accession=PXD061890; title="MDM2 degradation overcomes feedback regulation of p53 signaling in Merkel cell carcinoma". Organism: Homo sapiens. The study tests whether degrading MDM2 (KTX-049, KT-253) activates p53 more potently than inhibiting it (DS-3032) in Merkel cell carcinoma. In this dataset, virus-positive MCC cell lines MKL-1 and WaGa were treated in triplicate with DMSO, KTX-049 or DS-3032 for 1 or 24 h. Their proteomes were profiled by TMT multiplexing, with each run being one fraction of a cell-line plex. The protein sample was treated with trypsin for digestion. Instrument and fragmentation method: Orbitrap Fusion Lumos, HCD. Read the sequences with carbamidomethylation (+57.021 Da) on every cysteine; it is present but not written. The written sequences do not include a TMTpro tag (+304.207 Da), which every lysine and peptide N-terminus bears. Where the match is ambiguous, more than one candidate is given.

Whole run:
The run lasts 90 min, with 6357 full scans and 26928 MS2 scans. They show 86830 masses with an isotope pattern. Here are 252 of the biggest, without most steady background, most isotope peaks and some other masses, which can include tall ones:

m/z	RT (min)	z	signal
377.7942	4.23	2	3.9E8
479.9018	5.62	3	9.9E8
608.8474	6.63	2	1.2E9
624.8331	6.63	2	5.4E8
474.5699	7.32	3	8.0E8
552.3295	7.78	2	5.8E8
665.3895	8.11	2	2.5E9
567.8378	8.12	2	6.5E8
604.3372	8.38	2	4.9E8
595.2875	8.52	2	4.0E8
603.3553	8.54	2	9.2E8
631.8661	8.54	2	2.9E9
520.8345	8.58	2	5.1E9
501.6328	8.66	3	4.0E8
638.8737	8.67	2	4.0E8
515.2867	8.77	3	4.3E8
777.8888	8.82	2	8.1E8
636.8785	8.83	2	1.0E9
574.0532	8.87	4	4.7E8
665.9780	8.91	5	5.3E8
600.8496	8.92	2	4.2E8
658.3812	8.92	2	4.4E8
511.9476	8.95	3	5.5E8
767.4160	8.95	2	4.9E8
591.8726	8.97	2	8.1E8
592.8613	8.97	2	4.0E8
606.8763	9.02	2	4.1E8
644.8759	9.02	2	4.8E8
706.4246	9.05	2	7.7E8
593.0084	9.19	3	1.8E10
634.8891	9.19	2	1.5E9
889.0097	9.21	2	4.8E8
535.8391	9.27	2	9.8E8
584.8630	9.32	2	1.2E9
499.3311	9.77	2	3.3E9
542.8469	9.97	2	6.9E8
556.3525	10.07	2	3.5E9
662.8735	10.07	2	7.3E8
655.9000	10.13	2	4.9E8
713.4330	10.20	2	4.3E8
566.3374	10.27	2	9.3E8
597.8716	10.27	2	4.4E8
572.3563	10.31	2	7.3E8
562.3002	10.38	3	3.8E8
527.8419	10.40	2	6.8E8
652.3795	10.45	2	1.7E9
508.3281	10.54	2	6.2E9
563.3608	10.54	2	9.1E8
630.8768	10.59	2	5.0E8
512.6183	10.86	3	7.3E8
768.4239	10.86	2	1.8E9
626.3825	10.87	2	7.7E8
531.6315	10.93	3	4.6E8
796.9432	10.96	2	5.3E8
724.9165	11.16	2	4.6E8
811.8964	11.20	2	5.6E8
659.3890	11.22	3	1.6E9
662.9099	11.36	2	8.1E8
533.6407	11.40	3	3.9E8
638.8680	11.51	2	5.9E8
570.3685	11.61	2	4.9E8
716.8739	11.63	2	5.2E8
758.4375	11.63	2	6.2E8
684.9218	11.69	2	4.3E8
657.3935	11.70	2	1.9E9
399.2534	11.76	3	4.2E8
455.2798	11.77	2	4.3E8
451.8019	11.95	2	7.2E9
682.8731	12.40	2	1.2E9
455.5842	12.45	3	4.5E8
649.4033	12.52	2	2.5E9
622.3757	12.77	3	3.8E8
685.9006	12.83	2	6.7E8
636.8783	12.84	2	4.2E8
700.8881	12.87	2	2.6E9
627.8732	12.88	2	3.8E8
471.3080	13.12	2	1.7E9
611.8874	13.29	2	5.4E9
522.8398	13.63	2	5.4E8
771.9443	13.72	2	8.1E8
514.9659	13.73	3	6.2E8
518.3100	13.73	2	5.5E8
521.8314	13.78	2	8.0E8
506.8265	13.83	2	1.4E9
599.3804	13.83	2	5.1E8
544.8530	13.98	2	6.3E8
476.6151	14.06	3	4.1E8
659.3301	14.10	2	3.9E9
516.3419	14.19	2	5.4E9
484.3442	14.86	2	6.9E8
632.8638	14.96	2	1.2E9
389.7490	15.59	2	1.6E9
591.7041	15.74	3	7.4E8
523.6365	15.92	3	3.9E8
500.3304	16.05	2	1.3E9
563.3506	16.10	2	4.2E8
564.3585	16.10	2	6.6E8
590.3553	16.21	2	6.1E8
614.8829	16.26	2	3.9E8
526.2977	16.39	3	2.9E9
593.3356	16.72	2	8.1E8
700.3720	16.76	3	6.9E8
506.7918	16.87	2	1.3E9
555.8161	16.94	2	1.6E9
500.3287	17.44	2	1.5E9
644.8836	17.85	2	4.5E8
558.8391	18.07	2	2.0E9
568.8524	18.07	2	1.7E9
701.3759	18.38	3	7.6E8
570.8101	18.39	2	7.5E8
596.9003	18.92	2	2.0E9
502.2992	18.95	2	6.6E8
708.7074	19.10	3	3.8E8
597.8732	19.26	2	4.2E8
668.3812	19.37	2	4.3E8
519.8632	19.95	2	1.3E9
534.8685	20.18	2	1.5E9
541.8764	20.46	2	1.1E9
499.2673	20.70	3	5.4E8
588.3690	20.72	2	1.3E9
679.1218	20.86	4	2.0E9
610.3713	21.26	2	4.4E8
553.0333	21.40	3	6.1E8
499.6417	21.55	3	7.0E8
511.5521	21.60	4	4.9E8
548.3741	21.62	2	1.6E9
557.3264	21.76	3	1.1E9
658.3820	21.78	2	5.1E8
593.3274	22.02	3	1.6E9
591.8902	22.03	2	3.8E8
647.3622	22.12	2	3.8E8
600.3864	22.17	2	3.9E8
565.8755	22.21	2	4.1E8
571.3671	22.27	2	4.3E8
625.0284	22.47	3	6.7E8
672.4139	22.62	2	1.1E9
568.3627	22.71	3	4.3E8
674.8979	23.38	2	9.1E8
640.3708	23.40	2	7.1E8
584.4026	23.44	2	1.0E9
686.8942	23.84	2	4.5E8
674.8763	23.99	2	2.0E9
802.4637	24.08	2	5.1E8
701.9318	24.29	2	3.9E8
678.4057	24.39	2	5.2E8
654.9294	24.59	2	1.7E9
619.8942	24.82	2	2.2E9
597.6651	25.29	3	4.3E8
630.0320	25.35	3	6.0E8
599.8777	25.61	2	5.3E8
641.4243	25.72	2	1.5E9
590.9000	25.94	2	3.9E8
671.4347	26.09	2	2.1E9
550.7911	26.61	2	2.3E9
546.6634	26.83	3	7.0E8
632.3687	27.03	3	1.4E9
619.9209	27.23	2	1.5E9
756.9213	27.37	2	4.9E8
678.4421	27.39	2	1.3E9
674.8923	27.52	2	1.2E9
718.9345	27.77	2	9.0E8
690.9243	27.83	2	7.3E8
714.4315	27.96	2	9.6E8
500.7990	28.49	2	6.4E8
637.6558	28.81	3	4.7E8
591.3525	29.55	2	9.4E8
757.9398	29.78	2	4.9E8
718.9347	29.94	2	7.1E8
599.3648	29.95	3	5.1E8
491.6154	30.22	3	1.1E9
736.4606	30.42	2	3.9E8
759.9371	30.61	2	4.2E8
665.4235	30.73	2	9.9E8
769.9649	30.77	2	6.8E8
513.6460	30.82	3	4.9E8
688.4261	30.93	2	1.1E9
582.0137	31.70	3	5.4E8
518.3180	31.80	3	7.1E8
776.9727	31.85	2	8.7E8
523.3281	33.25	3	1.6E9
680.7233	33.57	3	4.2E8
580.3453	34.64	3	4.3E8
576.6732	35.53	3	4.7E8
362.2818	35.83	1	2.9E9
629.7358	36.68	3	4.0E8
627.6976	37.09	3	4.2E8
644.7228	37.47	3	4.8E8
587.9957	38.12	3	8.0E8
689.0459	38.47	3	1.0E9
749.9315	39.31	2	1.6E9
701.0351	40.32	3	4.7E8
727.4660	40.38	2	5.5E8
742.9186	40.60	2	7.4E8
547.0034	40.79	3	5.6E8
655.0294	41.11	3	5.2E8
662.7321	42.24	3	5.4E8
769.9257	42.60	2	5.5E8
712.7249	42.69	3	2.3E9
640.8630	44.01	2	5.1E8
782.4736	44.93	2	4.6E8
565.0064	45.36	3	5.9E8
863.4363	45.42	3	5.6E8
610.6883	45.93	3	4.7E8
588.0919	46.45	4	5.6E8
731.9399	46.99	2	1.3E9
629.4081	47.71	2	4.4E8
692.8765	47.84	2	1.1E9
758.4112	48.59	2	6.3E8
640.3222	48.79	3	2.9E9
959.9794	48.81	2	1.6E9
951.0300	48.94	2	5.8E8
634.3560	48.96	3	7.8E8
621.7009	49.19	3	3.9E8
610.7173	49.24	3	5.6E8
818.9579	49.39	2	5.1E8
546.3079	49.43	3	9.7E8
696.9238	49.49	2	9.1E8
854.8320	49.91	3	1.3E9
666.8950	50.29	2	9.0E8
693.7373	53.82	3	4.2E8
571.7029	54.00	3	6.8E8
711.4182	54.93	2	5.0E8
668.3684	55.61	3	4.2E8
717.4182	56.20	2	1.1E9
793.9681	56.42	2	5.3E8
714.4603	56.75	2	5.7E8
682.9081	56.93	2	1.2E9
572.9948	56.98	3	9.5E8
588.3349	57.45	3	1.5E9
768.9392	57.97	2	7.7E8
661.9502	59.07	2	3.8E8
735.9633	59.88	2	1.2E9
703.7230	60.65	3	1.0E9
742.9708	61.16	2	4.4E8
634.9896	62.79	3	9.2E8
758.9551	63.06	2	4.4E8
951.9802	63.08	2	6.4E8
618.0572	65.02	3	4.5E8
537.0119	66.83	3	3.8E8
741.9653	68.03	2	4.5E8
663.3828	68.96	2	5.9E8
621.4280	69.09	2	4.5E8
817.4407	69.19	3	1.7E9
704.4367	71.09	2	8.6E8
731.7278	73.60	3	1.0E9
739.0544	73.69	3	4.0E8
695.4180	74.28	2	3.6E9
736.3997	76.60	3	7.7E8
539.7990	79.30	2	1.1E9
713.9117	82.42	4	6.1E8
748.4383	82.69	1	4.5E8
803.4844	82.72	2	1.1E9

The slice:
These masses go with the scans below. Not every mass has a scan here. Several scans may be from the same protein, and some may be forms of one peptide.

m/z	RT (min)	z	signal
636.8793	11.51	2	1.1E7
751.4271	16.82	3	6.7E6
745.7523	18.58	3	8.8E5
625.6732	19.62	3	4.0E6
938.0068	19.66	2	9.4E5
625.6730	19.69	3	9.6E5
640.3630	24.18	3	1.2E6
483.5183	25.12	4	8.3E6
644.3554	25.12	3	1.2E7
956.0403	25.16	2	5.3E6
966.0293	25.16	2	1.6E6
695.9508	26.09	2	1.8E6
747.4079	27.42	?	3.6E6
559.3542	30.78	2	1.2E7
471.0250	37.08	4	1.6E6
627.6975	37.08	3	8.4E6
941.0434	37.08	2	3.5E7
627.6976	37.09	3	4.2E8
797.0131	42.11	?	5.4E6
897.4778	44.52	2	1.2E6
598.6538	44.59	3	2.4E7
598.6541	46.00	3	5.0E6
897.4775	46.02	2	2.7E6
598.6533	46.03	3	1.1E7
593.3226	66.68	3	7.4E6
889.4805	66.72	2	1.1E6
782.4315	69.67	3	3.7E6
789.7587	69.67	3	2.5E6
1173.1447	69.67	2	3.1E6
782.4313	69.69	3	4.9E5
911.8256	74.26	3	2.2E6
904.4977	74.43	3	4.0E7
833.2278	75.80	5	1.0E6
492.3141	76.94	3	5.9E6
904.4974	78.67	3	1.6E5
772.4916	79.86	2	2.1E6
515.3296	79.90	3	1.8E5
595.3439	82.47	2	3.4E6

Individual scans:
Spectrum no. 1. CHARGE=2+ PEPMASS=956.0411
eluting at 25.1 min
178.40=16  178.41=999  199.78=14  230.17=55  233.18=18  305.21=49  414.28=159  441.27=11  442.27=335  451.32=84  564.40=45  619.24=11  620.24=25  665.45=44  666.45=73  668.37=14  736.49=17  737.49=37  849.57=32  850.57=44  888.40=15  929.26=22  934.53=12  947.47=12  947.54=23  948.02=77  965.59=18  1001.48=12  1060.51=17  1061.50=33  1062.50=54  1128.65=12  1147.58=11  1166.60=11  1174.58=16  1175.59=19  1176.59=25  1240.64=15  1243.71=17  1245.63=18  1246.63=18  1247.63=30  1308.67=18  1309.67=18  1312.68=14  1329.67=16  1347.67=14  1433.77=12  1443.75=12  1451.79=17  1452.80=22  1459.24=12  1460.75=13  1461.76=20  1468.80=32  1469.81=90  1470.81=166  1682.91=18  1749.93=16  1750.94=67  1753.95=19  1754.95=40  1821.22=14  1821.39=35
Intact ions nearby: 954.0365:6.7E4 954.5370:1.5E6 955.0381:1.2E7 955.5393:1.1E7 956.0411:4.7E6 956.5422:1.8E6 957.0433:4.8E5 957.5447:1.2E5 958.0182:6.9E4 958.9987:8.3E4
Marked peaks:
451.32  y1 +K
564.40  y2 +L
665.45  y3 +T
736.49  y4 +A
849.57  y5 +L
442.27  b1 +H
668.37  b3 +PE
1060.51  b6 +NYD
414.28  a1
619.24  internal PENYD
305.21  tag ion
620.24  internal PENYD isotope
666.45  y3 isotope
737.49  y4 isotope
850.57  y5 isotope
1061.50  b6 isotope
1062.50  b6 2nd isotope
Assignment: HPENYDLATLK at M+2
Confidence: near certain, 98%
Next best: n/a
Protein: General transcription factor II-I (GTF2I, P78347) (or a close relative)

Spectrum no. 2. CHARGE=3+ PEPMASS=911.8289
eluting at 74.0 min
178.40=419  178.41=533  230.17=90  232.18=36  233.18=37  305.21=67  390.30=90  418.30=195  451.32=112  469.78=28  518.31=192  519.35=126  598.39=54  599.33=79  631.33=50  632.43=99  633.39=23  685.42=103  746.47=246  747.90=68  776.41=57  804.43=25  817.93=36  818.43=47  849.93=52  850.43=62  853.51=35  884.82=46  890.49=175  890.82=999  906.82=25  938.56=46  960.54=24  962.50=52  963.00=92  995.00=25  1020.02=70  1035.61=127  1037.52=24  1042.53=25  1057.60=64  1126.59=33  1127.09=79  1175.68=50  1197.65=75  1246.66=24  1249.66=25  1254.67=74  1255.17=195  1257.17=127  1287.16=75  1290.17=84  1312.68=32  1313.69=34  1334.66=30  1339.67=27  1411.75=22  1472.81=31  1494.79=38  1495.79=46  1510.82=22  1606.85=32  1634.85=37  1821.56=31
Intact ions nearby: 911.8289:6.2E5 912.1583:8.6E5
Marked peaks:
451.32  y1 +K
598.39  y2 +F
685.42  y3 +S
938.56  y6 +PGV
469.78  y6^2
1035.61  y7 +P
518.31  y7^2
418.30  b1 +I
519.35  b2 +T
632.43  b3 +I
746.47  b4 +N
1494.79  b11
1175.68  y9-64
1312.68  y10-64
1411.75  y11-64
1510.82  y12-64
1634.85  b13-64
390.30  a1
890.49  parent-64^3
305.21  tag ion
1313.69  y10-64 isotope
1495.79  b11 isotope
Assignment: ITINPGCVVVDGM[Oxidation]PPGVSFK and a sodium ion in place of a proton (+21.982 Da), position not fixed by the fragments
Confidence: very likely, 90%
Next best: n/a
Protein: General transcription factor II-I (GTF2I, P78347)

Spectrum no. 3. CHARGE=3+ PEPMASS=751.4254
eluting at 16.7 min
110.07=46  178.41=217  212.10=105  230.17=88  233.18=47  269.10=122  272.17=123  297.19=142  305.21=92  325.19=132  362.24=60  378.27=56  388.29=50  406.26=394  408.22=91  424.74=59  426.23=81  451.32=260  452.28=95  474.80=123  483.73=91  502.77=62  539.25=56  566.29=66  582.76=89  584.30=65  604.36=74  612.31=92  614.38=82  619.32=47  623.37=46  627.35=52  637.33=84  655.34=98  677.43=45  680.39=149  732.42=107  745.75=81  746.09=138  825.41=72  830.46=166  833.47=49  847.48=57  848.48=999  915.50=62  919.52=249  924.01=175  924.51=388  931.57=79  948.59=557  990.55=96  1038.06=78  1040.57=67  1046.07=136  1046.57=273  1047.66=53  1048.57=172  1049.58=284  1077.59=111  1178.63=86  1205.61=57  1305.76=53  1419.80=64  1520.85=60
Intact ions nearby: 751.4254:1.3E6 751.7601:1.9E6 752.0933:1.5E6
Marked peaks:
272.17  y2 +PR
948.59  y5 +PFK
474.80  y5^2
1047.66  y6 +V
1305.76  y9 +GSN
1419.80  y10 +N
1520.85  y11 +T
924.01  y14^2 +PTQ
406.26  b1 +T
604.36  b3 +PT
732.42  b4 +Q
833.47  b5 +T
1205.61  b9
931.57  y5-17
915.50  y14-17^2
378.27  a1
745.75  parent-17^3
677.43  internal PFK
305.21  tag ion
746.09  parent-17^3 isotope
Assignment: TPTQTNGSNVPFKPR
Confidence: near certain, 99%
Next best: n/a
Protein: General transcription factor II-I (GTF2I, P78347)

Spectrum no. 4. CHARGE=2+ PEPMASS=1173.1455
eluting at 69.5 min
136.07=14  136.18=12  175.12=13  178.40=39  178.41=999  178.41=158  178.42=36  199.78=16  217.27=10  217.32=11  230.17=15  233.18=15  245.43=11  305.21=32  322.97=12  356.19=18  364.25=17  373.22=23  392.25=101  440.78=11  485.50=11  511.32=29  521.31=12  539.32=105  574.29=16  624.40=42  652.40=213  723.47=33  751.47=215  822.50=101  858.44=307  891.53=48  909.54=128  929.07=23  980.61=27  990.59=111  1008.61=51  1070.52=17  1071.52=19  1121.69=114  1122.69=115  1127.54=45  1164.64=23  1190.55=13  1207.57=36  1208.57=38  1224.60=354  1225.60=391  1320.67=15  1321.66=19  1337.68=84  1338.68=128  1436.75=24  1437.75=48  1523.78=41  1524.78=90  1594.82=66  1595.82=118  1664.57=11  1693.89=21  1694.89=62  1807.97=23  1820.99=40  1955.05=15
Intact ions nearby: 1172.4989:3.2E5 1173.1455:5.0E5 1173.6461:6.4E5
Marked peaks:
175.12  y1 +R
373.22  y3 +PT
574.29  y5 +NS
858.44  y8 +GNI
1070.52  y10 +PD
1127.54  y11 +G
1224.60  y12 +P
1337.68  y13 +L
1436.75  y14 +V
1523.78  y15 +S
1594.82  y16 +A
1693.89  y17 +V
392.25  b1 +S
539.32  b2 +F
652.40  b3 +L
751.47  b4 +V
822.50  b5 +A
909.54  b6 +S
1008.61  b7 +V
1121.69  b8 +L
356.19  y3-17
1207.57  y12-17
521.31  b2-18
891.53  b6-18
990.59  b7-18
1955.05  b17-18
364.25  a1
511.32  a2
624.40  a3
723.47  a4
980.61  a7
305.21  tag ion
1071.52  y10 isotope
1122.69  b8 isotope
1208.57  y12-17 isotope
1225.60  y12 isotope
1338.68  y13 isotope
1595.82  y16 isotope
Assignment: SFLVASVLPGPDGNINSPTR
Confidence: near certain, 99%
Next best: n/a
Protein: Pogo transposable element with ZNF domain (POGZ, Q7Z3K3)

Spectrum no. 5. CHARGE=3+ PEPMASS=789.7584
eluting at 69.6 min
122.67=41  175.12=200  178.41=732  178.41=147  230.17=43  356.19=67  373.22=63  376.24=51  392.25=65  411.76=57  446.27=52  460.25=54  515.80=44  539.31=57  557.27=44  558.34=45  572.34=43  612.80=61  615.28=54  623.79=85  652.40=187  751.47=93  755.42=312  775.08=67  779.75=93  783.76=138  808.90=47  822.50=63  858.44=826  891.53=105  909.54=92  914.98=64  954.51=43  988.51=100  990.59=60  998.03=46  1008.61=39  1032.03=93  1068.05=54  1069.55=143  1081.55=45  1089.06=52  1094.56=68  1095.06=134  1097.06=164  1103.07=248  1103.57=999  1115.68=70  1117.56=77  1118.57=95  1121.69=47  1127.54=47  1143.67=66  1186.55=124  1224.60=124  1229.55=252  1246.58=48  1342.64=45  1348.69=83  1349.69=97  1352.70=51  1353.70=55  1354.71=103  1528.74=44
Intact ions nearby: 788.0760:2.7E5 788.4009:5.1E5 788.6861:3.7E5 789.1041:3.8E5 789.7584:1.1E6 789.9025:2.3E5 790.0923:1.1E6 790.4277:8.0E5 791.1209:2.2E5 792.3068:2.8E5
Compared with scan 4, this peptide measures about 21.98 Da heavier. Recurring here: that scan's b4, b5, b6, b7, b8, y1, y3 and y8. Moved by the same mass: scan 4's y12 to 1246.58.
Marked peaks:
175.12  y1 +R
373.22  y3 +PT
460.25  y4 +S
858.44  y8
1246.58  y12
623.79  y12^2
808.90  y16^2
914.98  y18^2 +LV
988.51  y19^2 +F
392.25  b1 +S
539.31  b2 +F
652.40  b3 +L
751.47  b4 +V
822.50  b5 +A
909.54  b6 +S
1008.61  b7 +V
1121.69  b8 +L
356.19  y3-17
557.27  y5-17
1229.55  y12-17
615.28  y12-17^2
1342.64  y13-17
1528.74  y15-17
891.53  b6-18
990.59  b7-18
783.76  parent-18^3
Assignment: SFLVASVLPGPDGNINSPTR with a sodium ion in place of a proton (+21.982 Da) (unlocalised)
Confidence: very likely, 90%
Next best: n/a
Protein: Pogo transposable element with ZNF domain (POGZ, Q7Z3K3)

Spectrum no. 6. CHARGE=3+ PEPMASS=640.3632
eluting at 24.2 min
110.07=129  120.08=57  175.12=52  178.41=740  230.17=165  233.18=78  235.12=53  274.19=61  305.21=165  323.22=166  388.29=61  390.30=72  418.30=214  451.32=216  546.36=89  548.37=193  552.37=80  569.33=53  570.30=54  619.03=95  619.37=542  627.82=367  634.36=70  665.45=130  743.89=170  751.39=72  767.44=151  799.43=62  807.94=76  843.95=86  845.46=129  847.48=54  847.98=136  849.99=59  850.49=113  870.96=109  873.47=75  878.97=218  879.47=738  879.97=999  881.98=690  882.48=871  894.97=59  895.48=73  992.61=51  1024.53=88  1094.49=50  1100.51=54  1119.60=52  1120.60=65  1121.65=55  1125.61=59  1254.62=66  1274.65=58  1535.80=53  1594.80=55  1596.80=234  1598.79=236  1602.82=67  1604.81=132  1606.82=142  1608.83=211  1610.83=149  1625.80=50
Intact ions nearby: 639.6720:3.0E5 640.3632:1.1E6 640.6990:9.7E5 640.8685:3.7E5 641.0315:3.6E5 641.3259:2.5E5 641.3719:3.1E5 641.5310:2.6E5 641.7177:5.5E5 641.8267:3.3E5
Marked peaks:
451.32  y1 +K
552.37  y2 +T
665.45  y3 +I
1274.65  y8
751.39  y10^2 +QV
418.30  b1 +L
546.36  b2 +Q
1254.62  b8
390.30  a1
634.36  parent-18^3
305.21  tag ion
Assignment: LQVSQQEDITK with a sodium ion in place of a proton (+21.982 Da) (unlocalised)
Confidence: toss-up, 40%
Next best: n/a
Protein: Inositol monophosphatase 1 (IMPA1, P29218), if the peptide is right

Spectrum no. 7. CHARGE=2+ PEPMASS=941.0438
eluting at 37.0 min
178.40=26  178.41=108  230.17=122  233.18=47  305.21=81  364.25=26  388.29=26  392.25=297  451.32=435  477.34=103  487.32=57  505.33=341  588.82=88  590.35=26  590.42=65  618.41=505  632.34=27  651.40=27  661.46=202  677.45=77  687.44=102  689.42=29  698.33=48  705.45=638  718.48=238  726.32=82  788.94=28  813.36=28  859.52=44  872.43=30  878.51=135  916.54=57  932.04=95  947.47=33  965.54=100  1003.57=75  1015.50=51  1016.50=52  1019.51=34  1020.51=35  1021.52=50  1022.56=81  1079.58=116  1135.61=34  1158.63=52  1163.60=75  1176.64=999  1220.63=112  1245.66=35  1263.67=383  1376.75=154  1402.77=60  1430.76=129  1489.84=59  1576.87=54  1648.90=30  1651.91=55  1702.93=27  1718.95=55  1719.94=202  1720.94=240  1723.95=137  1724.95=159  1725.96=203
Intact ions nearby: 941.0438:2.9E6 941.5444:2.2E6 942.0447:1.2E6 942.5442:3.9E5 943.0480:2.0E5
Marked peaks:
451.32  y1 +K
661.46  y3 +PI
718.48  y4 +G
878.51  y5 +C
965.54  y6 +S
1022.56  y7 +G
1079.58  y8 +G
1176.64  y9 +P
588.82  y9^2
1263.67  y10 +S
632.34  y10^2
1376.75  y11 +L
1489.84  y12 +I
392.25  b1 +S
505.33  b2 +I
618.41  b3 +L
705.45  b4 +S
859.52  b6 +PG
916.54  b7 +G
1003.57  b8 +S
1163.60  b9 +C
1220.63  b10 +G
1430.76  b12 +PI
1158.63  y9-18
1245.66  y10-18
487.32  b2-18
687.44  b4-18
364.25  a1
477.34  a2
590.42  a3
677.45  a4
1135.61  a9
1402.77  a12
932.04  parent-18^2
305.21  tag ion
Assignment: SILSPGGSCGPIK
Confidence: near certain, 99%
Next best: n/a
Protein: General transcription factor II-I (GTF2I, P78347)

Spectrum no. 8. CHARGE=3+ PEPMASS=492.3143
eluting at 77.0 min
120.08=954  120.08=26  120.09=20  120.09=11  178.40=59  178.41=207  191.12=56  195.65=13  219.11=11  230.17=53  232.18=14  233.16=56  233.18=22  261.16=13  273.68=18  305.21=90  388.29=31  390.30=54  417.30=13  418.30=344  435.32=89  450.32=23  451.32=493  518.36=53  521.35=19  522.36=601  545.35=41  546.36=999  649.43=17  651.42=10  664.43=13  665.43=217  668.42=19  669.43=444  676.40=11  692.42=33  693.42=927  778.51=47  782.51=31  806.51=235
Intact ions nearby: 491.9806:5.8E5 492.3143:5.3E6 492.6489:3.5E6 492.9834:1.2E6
Marked peaks:
451.32  y1 +K
522.36  y2 +A
669.43  y3 +F
782.51  y4 +L
418.30  b1 +L
546.36  b2 +Q
693.42  b3 +F
806.51  b4 +L
651.42  y3-18
676.40  b3-17
390.30  a1
518.36  a2
665.43  a3
778.51  a4
191.12  internal FA-28
219.11  internal FA
233.16  internal FL-28
261.16  internal FL
120.08  F immonium
305.21  tag ion
Assignment: LQFLFAK
Confidence: near certain, 99%
Next best: n/a
Protein: Pogo transposable element with ZNF domain (POGZ, Q7Z3K3)

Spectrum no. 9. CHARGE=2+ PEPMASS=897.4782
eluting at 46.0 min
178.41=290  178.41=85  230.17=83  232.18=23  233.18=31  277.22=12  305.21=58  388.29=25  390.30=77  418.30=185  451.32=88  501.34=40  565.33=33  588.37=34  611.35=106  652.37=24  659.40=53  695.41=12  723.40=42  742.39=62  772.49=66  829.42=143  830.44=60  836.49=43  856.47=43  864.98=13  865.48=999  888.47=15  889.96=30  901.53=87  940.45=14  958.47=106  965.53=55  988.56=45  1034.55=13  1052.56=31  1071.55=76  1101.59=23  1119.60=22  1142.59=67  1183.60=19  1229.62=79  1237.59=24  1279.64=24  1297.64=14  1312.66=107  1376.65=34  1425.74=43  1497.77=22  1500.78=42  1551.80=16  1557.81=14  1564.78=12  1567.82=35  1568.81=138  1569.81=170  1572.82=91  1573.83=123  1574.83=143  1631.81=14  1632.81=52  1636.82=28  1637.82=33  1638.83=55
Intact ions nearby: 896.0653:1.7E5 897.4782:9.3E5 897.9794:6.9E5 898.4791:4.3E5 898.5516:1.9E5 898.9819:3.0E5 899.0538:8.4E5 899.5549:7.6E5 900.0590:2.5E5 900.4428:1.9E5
Marked peaks:
451.32  y1 +K
611.35  y2 +C
742.39  y3 +M
829.42  y4 +S
958.47  y5 +E
1071.55  y6 +L
1142.59  y7 +A
1229.62  y8 +S
1376.65  y9 +M[Oxidation]
418.30  b1 +L
565.33  b2 +M[Oxidation]
652.37  b3 +S
723.40  b4 +A
836.49  b5 +L
965.53  b6 +E
1052.56  b7 +S
1183.60  b8 +M
940.45  y5-18
1312.66  y9-64
501.34  b2-64
588.37  b3-64
659.40  b4-64
772.49  b5-64
901.53  b6-64
988.56  b7-64
1034.55  b7-18
1119.60  b8-64
1279.64  b9-64
390.30  a1
695.41  a4
865.48  parent-64^2
888.47  parent-18^2
305.21  tag ion
Assignment: LM[Oxidation]SALESMCK
Confidence: near certain, 99%
Next best: n/a
Protein: General transcription factor II-I (GTF2I, P78347)

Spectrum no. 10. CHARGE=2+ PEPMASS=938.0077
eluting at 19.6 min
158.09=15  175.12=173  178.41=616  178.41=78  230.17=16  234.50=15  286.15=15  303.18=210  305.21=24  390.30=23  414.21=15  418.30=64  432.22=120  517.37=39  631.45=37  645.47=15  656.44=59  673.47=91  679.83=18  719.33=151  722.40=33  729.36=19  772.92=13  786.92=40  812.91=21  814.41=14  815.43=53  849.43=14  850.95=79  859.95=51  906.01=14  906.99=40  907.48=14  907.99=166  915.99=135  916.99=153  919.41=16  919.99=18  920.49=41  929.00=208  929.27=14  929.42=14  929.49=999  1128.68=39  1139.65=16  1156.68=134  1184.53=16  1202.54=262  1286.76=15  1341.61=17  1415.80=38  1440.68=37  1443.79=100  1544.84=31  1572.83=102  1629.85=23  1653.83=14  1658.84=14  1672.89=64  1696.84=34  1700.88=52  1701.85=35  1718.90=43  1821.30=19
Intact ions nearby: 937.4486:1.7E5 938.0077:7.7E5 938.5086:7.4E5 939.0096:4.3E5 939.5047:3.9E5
Marked peaks:
175.12  y1 +R
303.18  y3 +GA
432.22  y4 +E
719.33  y7 +GTE
919.41  y9 +AE
1202.54  y11 +PW
679.83  y12^2 +R
729.36  y13^2 +V
418.30  b1 +I
517.37  b2 +V
673.47  b3 +R
1156.68  b7
1443.79  b10 +GTE
722.40  b10^2
1572.83  b11 +E
786.92  b11^2
1629.85  b12 +G
815.43  b12^2
1700.88  b13 +A
850.95  b13^2
158.09  y1-17
286.15  y3-17
414.21  y4-18
1184.53  y11-18
1341.61  y12-17
1440.68  y13-17
656.44  b3-17
1139.65  b7-17
390.30  a1
645.47  a3
1128.68  a7
1415.80  a10
1544.84  a11
1672.89  a13
929.00  parent-18^2
929.49  parent-17^2
305.21  tag ion
Assignment: IVRPWAEGTEEGAR
Confidence: near certain, 99%
Next best: n/a
Protein: Protein OS-9 (OS9, Q13438)

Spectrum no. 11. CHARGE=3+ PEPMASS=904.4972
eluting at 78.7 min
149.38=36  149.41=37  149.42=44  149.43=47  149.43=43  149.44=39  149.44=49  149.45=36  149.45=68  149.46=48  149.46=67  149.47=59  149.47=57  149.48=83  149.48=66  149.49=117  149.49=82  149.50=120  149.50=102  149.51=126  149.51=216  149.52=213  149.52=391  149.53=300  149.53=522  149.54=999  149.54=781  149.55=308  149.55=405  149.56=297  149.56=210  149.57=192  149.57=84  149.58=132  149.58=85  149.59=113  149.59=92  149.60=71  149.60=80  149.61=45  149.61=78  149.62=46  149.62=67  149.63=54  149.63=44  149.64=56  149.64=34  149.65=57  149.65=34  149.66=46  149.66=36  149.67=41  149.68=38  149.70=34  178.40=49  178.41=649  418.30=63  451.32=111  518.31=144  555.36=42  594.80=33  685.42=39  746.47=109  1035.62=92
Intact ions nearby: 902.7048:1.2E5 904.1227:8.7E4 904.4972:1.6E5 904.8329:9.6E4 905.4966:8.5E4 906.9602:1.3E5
Against scan 2, this peptide measures about 22.00 Da lighter. Recurring here: scan 2's b1, b4, y1, y3, y7 and y7^2.
Marked peaks:
451.32  y1 +K
685.42  y3 +SF
1035.62  y7
518.31  y7^2
418.30  b1 +I
746.47  b4 +TIN
Assignment: ITINPGCVVVDGM[Oxidation]PPGVSFK
Confidence: very likely, 90%
Next best: n/a
Protein: General transcription factor II-I (GTF2I, P78347)

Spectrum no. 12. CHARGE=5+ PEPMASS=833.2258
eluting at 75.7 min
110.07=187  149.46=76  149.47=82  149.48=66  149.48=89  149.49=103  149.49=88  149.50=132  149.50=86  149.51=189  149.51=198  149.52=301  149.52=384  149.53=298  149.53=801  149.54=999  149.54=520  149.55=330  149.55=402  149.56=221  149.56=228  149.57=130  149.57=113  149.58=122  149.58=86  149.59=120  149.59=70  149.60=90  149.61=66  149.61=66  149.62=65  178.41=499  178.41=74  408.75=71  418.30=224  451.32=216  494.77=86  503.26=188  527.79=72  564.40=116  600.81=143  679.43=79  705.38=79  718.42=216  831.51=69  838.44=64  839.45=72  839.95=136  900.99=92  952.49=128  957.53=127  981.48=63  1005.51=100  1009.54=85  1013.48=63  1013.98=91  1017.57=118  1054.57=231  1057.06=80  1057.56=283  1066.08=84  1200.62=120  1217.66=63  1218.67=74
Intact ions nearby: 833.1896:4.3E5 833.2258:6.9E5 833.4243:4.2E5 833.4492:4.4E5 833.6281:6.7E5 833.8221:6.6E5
Marked peaks:
451.32  y1 +K
1054.57  y6
527.79  y6^2
418.30  b1 +I
718.42  b3 +WN
831.51  b4 +L
1017.57  b6 +EG
110.07  H immonium
Assignment: IWNLEGVQTAHFVLHSPGM[Oxidation]SVCWHPEETFK at M+1
Confidence: long shot, 35%
Next best: IWNLEGVQTAHFVLHSP[Oxidation]GMSVCWHPEETFK at M+1, long shot, 15%
The site of the modification is ambiguous.
Protein: Nucleoporin Nup37 (NUP37, Q8NFH4), if the peptide is right

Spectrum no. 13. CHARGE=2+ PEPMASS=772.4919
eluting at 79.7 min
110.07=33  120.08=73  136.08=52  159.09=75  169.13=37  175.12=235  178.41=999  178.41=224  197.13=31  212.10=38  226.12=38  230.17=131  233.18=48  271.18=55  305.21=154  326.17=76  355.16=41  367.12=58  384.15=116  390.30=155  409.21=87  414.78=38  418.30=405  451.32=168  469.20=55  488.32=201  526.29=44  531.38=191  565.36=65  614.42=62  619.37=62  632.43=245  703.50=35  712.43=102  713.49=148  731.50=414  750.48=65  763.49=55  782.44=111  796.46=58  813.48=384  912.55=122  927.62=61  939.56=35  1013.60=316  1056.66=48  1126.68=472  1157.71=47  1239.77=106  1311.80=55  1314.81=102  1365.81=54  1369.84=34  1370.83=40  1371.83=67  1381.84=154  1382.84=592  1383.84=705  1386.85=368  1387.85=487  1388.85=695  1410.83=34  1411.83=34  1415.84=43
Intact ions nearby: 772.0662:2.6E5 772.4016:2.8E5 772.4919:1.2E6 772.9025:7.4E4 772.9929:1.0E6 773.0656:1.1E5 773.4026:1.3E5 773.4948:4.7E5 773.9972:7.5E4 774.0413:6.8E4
Marked peaks:
175.12  y1 +R
488.32  y4 +TVL
813.48  y7 +PVE
912.55  y8 +V
1013.60  y9 +T
1126.68  y10 +L
418.30  b1 +L
531.38  b2 +L
632.43  b3 +T
731.50  b4 +V
927.62  b6 +PV
1056.66  b7 +E
1157.71  b8 +T
271.18  y2-17
796.46  y7-17
614.42  b3-18
713.49  b4-18
390.30  a1
703.50  a4
763.49  parent-18^2
326.17  internal PVE
526.29  internal PVETV
305.21  tag ion
Assignment: LLTVPVETVLR
Confidence: near certain, 99%
Next best: n/a
Protein: snRNA-activating protein complex subunit 4 (SNAPC4, Q5SXM2)

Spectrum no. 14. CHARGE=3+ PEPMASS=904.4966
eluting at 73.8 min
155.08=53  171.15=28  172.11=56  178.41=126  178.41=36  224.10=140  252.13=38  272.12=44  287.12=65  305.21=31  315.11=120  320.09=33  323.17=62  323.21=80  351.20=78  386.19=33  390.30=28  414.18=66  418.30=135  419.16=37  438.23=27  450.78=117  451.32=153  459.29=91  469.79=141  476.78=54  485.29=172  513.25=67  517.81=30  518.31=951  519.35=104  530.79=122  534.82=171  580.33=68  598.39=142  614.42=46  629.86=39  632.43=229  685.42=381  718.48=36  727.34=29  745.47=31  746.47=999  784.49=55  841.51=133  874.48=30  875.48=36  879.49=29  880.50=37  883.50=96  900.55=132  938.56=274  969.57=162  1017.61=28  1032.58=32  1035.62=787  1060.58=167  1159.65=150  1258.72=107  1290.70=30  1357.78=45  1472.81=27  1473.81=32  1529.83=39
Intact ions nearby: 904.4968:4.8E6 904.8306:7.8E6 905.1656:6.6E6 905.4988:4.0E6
The same precursor as scan 11, but 5 min earlier. The peaks in common include scan 11's b1, b4, y1, y3, y7 and y7^2.
Marked peaks:
451.32  y1 +K
598.39  y2 +F
685.42  y3 +S
784.49  y4 +V
841.51  y5 +G
938.56  y6 +P
469.79  y6^2
1035.62  y7 +P
518.31  y7^2
418.30  b1 +I
519.35  b2 +T
632.43  b3 +I
746.47  b4 +N
900.55  b6 +PG
1060.58  b7 +C
1159.65  b8 +V
1258.72  b9 +V
1357.78  b10 +V
1472.81  b11 +D
1529.83  b12 +G
1017.61  y7-18
1290.70  y10-64
614.42  b3-18
390.30  a1
718.48  a4
1032.58  a7
155.08  internal PG
252.13  internal PPG
272.12  internal VDG
315.11  internal PGC
320.09  internal DGM[Oxidation]
351.20  internal PPGV
414.18  internal PGCV
419.16  internal VDGM[Oxidation]
438.23  internal PPGVS
513.25  internal PGCVV
305.21  tag ion
1473.81  b11 isotope
Assignment: ITINPGCVVVDGM[Oxidation]PPGVSFK
Confidence: near certain, 99%
Next best: n/a
Protein: General transcription factor II-I (GTF2I, P78347)

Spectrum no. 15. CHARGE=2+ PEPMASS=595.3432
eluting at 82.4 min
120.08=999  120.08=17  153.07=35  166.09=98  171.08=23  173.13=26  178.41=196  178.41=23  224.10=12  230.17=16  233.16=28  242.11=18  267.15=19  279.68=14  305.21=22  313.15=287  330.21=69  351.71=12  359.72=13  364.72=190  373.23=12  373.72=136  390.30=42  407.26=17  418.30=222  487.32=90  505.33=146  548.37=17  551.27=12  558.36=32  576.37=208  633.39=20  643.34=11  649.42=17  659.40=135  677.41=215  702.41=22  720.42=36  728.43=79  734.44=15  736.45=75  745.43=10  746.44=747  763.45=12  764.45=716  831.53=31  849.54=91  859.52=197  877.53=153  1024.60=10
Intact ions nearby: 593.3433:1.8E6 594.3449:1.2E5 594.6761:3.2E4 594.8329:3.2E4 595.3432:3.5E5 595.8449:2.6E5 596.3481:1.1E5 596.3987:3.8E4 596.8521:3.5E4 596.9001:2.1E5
Marked peaks:
166.09  y1 +F
313.15  y2 +F
418.30  b1 +I
505.33  b2 +S
576.37  b3 +A
677.41  b4 +T
764.45  b5 +S
877.53  b6 +I
1024.60  b7 +F
487.32  b2-18
558.36  b3-18
659.40  b4-18
746.44  b5-18
859.52  b6-18
390.30  a1
548.37  a3
649.42  a4
736.45  a5
849.54  a6
120.08  F immonium
305.21  tag ion
Assignment: ISATSIFF
Confidence: near certain, 99%
Next best: n/a
Protein: Serine hydroxymethyltransferase, mitochondrial (SHMT2, P34897) (or a close relative)

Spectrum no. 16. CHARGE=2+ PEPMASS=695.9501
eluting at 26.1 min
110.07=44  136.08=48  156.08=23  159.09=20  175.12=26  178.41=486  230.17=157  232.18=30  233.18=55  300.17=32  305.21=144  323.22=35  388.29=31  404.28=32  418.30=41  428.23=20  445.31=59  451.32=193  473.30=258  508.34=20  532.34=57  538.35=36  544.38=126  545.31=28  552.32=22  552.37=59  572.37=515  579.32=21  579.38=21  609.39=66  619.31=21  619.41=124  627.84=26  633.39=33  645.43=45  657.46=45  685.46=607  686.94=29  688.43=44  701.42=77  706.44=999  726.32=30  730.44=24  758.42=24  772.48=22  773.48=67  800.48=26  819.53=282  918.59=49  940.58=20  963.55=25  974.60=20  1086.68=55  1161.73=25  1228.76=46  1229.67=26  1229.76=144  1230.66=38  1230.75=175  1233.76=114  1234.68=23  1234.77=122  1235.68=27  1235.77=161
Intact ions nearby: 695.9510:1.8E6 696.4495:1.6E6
Marked peaks:
451.32  y1 +K
552.37  y2 +T
609.39  y3 +G
706.44  y4 +P
819.53  y5 +L
918.59  y6 +V
473.30  b2 +PA
572.37  b3 +V
685.46  b4 +L
940.58  b7 +PGT
688.43  y4-18
445.31  a2
544.38  a3
657.46  a4
686.94  parent-18^2
305.21  tag ion
Assignment: PAVLPGTK
Confidence: very likely, 90%
Next best: n/a

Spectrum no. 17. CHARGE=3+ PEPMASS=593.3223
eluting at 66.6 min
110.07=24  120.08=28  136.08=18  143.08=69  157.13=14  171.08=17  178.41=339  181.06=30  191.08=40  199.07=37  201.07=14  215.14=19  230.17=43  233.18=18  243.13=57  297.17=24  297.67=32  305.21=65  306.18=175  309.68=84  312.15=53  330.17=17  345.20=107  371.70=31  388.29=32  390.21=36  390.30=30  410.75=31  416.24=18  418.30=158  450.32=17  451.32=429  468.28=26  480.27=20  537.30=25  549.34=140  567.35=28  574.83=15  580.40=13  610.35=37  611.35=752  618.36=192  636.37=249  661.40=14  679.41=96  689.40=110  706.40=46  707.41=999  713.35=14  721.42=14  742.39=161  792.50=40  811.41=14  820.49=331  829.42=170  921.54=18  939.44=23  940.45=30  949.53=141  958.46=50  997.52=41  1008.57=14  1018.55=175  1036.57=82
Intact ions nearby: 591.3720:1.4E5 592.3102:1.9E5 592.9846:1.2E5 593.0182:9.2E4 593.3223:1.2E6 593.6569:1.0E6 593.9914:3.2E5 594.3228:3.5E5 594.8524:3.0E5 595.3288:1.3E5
Relative to scan 9, this peptide measures about 16.00 Da lighter. Recurring here: that scan's b1, y1, y2, y3, y4 and y5. Moved by the same mass: that scan's b2 to 549.34, b3 to 636.37, b4 to 707.41, b5 to 820.49, b6 to 949.53.
Marked peaks:
451.32  y1 +K
611.35  y2 +C
306.18  y2^2
742.39  y3 +M
371.70  y3^2
829.42  y4 +S
958.46  y5 +E
418.30  b1 +L
549.34  b2 +M
636.37  b3 +S
707.41  b4 +A
820.49  b5 +L
949.53  b6 +E
1036.57  b7 +S
297.67  y2-17^2
811.41  y4-18
940.45  y5-18
618.36  b3-18
689.40  b4-18
1018.55  b7-18
390.30  a1
679.41  a4
792.50  a5
921.54  a6
1008.57  a7
215.14  internal LE-28
243.13  internal LE
312.15  internal LES-18
330.17  internal LES
305.21  tag ion
Assignment: LMSALESMCK
Confidence: near certain, 99%
Next best: n/a
Protein: General transcription factor II-I (GTF2I, P78347)

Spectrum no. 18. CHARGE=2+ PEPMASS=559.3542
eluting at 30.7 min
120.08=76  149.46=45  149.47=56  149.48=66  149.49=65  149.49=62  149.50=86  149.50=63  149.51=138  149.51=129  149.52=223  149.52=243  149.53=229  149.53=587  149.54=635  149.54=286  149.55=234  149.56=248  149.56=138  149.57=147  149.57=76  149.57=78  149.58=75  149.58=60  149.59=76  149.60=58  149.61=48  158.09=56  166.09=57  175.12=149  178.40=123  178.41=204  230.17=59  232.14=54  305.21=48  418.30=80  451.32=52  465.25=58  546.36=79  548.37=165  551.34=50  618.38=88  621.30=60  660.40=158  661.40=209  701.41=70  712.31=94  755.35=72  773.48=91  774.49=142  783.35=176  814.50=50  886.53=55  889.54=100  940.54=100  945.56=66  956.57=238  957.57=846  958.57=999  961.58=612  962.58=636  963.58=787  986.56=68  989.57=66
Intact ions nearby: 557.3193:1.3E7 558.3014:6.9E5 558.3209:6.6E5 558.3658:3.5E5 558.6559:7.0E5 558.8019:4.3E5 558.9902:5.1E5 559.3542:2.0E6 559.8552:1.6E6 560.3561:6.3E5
Marked peaks:
175.12  y1 +R
232.14  y2 +G
418.30  b1 +L
546.36  b2 +Q
660.40  b3 +N
773.48  b4 +I
158.09  y1-17
305.21  tag ion
Assignment: LQNIIGR
Confidence: likely, 80%
Next best: n/a
Protein: F-box only protein 5 (FBXO5, Q9UKT4), if the peptide is right

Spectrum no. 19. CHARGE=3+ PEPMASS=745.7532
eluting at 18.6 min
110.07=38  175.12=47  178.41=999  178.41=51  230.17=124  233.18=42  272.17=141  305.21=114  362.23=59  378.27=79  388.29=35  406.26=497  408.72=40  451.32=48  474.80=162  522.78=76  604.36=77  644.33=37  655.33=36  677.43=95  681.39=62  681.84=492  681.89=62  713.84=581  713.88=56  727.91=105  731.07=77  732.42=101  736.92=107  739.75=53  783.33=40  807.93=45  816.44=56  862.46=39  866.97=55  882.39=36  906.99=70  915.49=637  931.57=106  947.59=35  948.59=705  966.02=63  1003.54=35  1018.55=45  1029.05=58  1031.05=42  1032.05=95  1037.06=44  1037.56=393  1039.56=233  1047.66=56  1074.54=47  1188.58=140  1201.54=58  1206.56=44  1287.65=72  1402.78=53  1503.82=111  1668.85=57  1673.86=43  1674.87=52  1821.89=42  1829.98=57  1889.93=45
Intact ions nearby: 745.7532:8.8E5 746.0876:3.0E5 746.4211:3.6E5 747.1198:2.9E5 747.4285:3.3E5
Marked peaks:
175.12  y1 +R
272.17  y2 +P
948.59  y5 +PFK
474.80  y5^2
1047.66  y6 +V
1402.78  y10
1503.82  y11 +T
816.44  y12^2 +Q
866.97  y13^2 +T
1829.98  y14 +P
915.49  y14^2
406.26  b1 +T
604.36  b3 +PT
732.42  b4 +Q
1074.54  b8
1188.58  b9 +N
1287.65  b10 +V
931.57  y5-17
807.93  y12-17^2
906.99  y14-17^2
378.27  a1
739.75  parent-18^3
677.43  internal PFK
305.21  tag ion
Assignment: TPTQTN[Ammonia-loss]GSNVPFKPR
Confidence: toss-up, 45%
Next best: TPTQTNGSN[Ammonia-loss]VPFKPR, long shot, 5%; TPTQ[Ammonia-loss]TNGSNVPFKPR, long shot, 5%
The site of the modification is ambiguous.
Protein: General transcription factor II-I (GTF2I, P78347), if the peptide is right

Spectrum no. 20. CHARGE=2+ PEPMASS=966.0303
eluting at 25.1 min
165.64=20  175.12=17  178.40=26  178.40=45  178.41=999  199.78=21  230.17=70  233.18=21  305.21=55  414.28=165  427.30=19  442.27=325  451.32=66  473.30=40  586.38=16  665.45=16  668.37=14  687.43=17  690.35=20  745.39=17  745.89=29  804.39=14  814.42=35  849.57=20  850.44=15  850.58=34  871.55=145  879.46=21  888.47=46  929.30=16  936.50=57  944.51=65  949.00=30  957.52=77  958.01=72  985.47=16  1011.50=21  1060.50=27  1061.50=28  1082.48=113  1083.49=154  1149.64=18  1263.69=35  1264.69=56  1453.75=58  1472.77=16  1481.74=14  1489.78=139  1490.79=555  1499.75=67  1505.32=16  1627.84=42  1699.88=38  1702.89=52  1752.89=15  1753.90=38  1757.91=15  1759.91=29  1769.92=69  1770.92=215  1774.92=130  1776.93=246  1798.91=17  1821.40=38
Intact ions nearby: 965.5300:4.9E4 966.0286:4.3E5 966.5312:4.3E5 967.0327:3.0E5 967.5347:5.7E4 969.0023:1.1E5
Marked peaks:
451.32  y1 +K
665.45  y3 +TL
849.57  y5 +LA
1149.64  y7 +YD[Cation:Na]
1263.69  y8 +N
1489.78  y10 +PE
745.39  y10^2
442.27  b1 +H
668.37  b3 +PE
1082.48  b6 +NYD[Cation:Na]
414.28  a1
957.52  parent-17^2
305.21  tag ion
745.89  y10^2 isotope
Assignment: HPENYDLATLK + a sodium ion in place of a proton (+21.982 Da) (site open)
Confidence: very likely, 90%
Next best: n/a
Protein: General transcription factor II-I (GTF2I, P78347) (or a close relative)

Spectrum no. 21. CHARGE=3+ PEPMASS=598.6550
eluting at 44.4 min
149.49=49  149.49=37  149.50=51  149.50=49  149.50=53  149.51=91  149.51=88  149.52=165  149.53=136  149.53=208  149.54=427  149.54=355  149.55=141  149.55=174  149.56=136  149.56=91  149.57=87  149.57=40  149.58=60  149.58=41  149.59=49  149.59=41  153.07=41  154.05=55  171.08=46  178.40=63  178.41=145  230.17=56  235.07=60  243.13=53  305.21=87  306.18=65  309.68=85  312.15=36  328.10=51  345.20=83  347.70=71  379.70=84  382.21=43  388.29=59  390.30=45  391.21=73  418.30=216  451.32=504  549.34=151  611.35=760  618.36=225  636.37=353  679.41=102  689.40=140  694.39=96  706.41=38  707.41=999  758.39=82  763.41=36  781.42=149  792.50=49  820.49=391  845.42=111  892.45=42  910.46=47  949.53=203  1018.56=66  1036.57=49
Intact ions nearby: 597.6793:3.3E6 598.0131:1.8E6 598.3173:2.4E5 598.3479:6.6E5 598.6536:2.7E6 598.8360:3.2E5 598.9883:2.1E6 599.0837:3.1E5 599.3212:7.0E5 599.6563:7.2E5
Same neutral mass as scan 9, in a different charge state, but 2 min earlier. A modification may sit on another residue here, which would move the fragments between the two sites. The peaks in common include scan 9's b1, y1 and y2.
Marked peaks:
451.32  y1 +K
611.35  y2 +C
306.18  y2^2
758.39  y3 +M[Oxidation]
379.70  y3^2
845.42  y4 +S
418.30  b1 +L
549.34  b2 +M
636.37  b3 +S
707.41  b4 +A
820.49  b5 +L
949.53  b6 +E
1036.57  b7 +S
694.39  y3-64
347.70  y3-64^2
781.42  y4-64
910.46  y5-64
618.36  b3-18
689.40  b4-18
1018.56  b7-18
390.30  a1
679.41  a4
792.50  a5
235.07  internal SM[Oxidation]
243.13  internal LE
305.21  tag ion
Assignment: LMSALESM[Oxidation]CK
Confidence: near certain, 99%
Next best: n/a
Protein: General transcription factor II-I (GTF2I, P78347)

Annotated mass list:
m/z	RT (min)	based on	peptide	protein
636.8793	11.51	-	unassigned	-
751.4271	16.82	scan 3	TPTQTNGSNVPFKPR	GTF2I
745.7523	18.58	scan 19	TPTQTN[Ammonia-loss]GSNVPFKPR (only a guess)	GTF2I, if the peptide is right
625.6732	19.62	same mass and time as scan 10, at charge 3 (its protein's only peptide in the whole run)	IVRPWAEGTEEGAR	OS9 (rests on one peptide)
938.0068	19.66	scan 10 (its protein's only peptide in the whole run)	IVRPWAEGTEEGAR	OS9 (rests on one peptide)
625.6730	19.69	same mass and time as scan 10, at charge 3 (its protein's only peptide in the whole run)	IVRPWAEGTEEGAR	OS9 (rests on one peptide)
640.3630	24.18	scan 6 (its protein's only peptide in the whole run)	LQVSQQEDITK and a sodium ion in place of a proton (+21.982 Da), position not fixed by the fragments (only a guess)	IMPA1, if the peptide is right (rests on one peptide)
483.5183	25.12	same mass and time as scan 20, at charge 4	HPENYDLATLK and a sodium ion in place of a proton (+21.982 Da), position not fixed by the fragments	GTF2I (or a close relative)
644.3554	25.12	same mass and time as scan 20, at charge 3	HPENYDLATLK with a sodium ion in place of a proton (+21.982 Da); the site is not settled	GTF2I (or a close relative)
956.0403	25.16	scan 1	HPENYDLATLK at M+2	GTF2I (or a close relative)
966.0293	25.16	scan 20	HPENYDLATLK + a sodium ion in place of a proton (+21.982 Da) (site open)	GTF2I (or a close relative)
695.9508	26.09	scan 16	PAVLPGTK	-
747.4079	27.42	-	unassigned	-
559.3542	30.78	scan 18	LQNIIGR (uncertain)	FBXO5, if the peptide is right
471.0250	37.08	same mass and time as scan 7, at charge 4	SILSPGGSCGPIK	GTF2I
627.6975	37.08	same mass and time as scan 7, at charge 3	SILSPGGSCGPIK	GTF2I
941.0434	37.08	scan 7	SILSPGGSCGPIK	GTF2I
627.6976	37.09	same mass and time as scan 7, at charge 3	SILSPGGSCGPIK	GTF2I
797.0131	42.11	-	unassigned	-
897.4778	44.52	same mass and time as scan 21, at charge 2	LMSALESM[Oxidation]CK	GTF2I
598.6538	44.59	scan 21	LMSALESM[Oxidation]CK	GTF2I
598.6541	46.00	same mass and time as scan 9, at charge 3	LM[Oxidation]SALESMCK	GTF2I
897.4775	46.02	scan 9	LM[Oxidation]SALESMCK	GTF2I
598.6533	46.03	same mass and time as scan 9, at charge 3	LM[Oxidation]SALESMCK	GTF2I
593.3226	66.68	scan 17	LMSALESMCK	GTF2I
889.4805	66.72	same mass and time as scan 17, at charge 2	LMSALESMCK	GTF2I
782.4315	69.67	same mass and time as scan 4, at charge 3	SFLVASVLPGPDGNINSPTR	POGZ
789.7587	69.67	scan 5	SFLVASVLPGPDGNINSPTR with a sodium ion in place of a proton (+21.982 Da); the site is not settled	POGZ
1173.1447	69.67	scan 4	SFLVASVLPGPDGNINSPTR	POGZ
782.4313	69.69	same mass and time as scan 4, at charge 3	SFLVASVLPGPDGNINSPTR	POGZ
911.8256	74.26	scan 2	ITINPGCVVVDGM[Oxidation]PPGVSFK, carrying a sodium ion in place of a proton (+21.982 Da) at an undetermined site	GTF2I
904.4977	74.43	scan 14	ITINPGCVVVDGM[Oxidation]PPGVSFK	GTF2I
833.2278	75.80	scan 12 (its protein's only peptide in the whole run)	IWNLEGVQTAHFVLHSPGM[Oxidation]SVCWHPEETFK at M+1 (only a guess)	NUP37, if the peptide is right (rests on one peptide)
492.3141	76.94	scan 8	LQFLFAK	POGZ
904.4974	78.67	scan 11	ITINPGCVVVDGM[Oxidation]PPGVSFK	GTF2I
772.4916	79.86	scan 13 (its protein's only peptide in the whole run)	LLTVPVETVLR	SNAPC4 (rests on one peptide)
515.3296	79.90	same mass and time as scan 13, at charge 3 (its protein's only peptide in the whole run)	LLTVPVETVLR	SNAPC4 (rests on one peptide)
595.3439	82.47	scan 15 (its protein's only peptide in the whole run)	ISATSIFF	SHMT2 (or a close relative) (rests on one peptide)

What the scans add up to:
- Scans 1, 2, 3, 7, 9, 11, 14, 17, 20 and 21: 5 peptides of General transcription factor II-I (GTF2I, P78347). These scans cover residues 26-35, 161-171, 207-219, 703-717 and 897-916 of its 998 residues. 1 of the peptides could also come from a close relative. Scan 19 may belong here too.
- Scans 4, 5 and 8: 2 peptides of Pogo transposable element with ZNF domain (POGZ, Q7Z3K3). These scans cover residues 654-660 and 1322-1341 of its 1410 residues.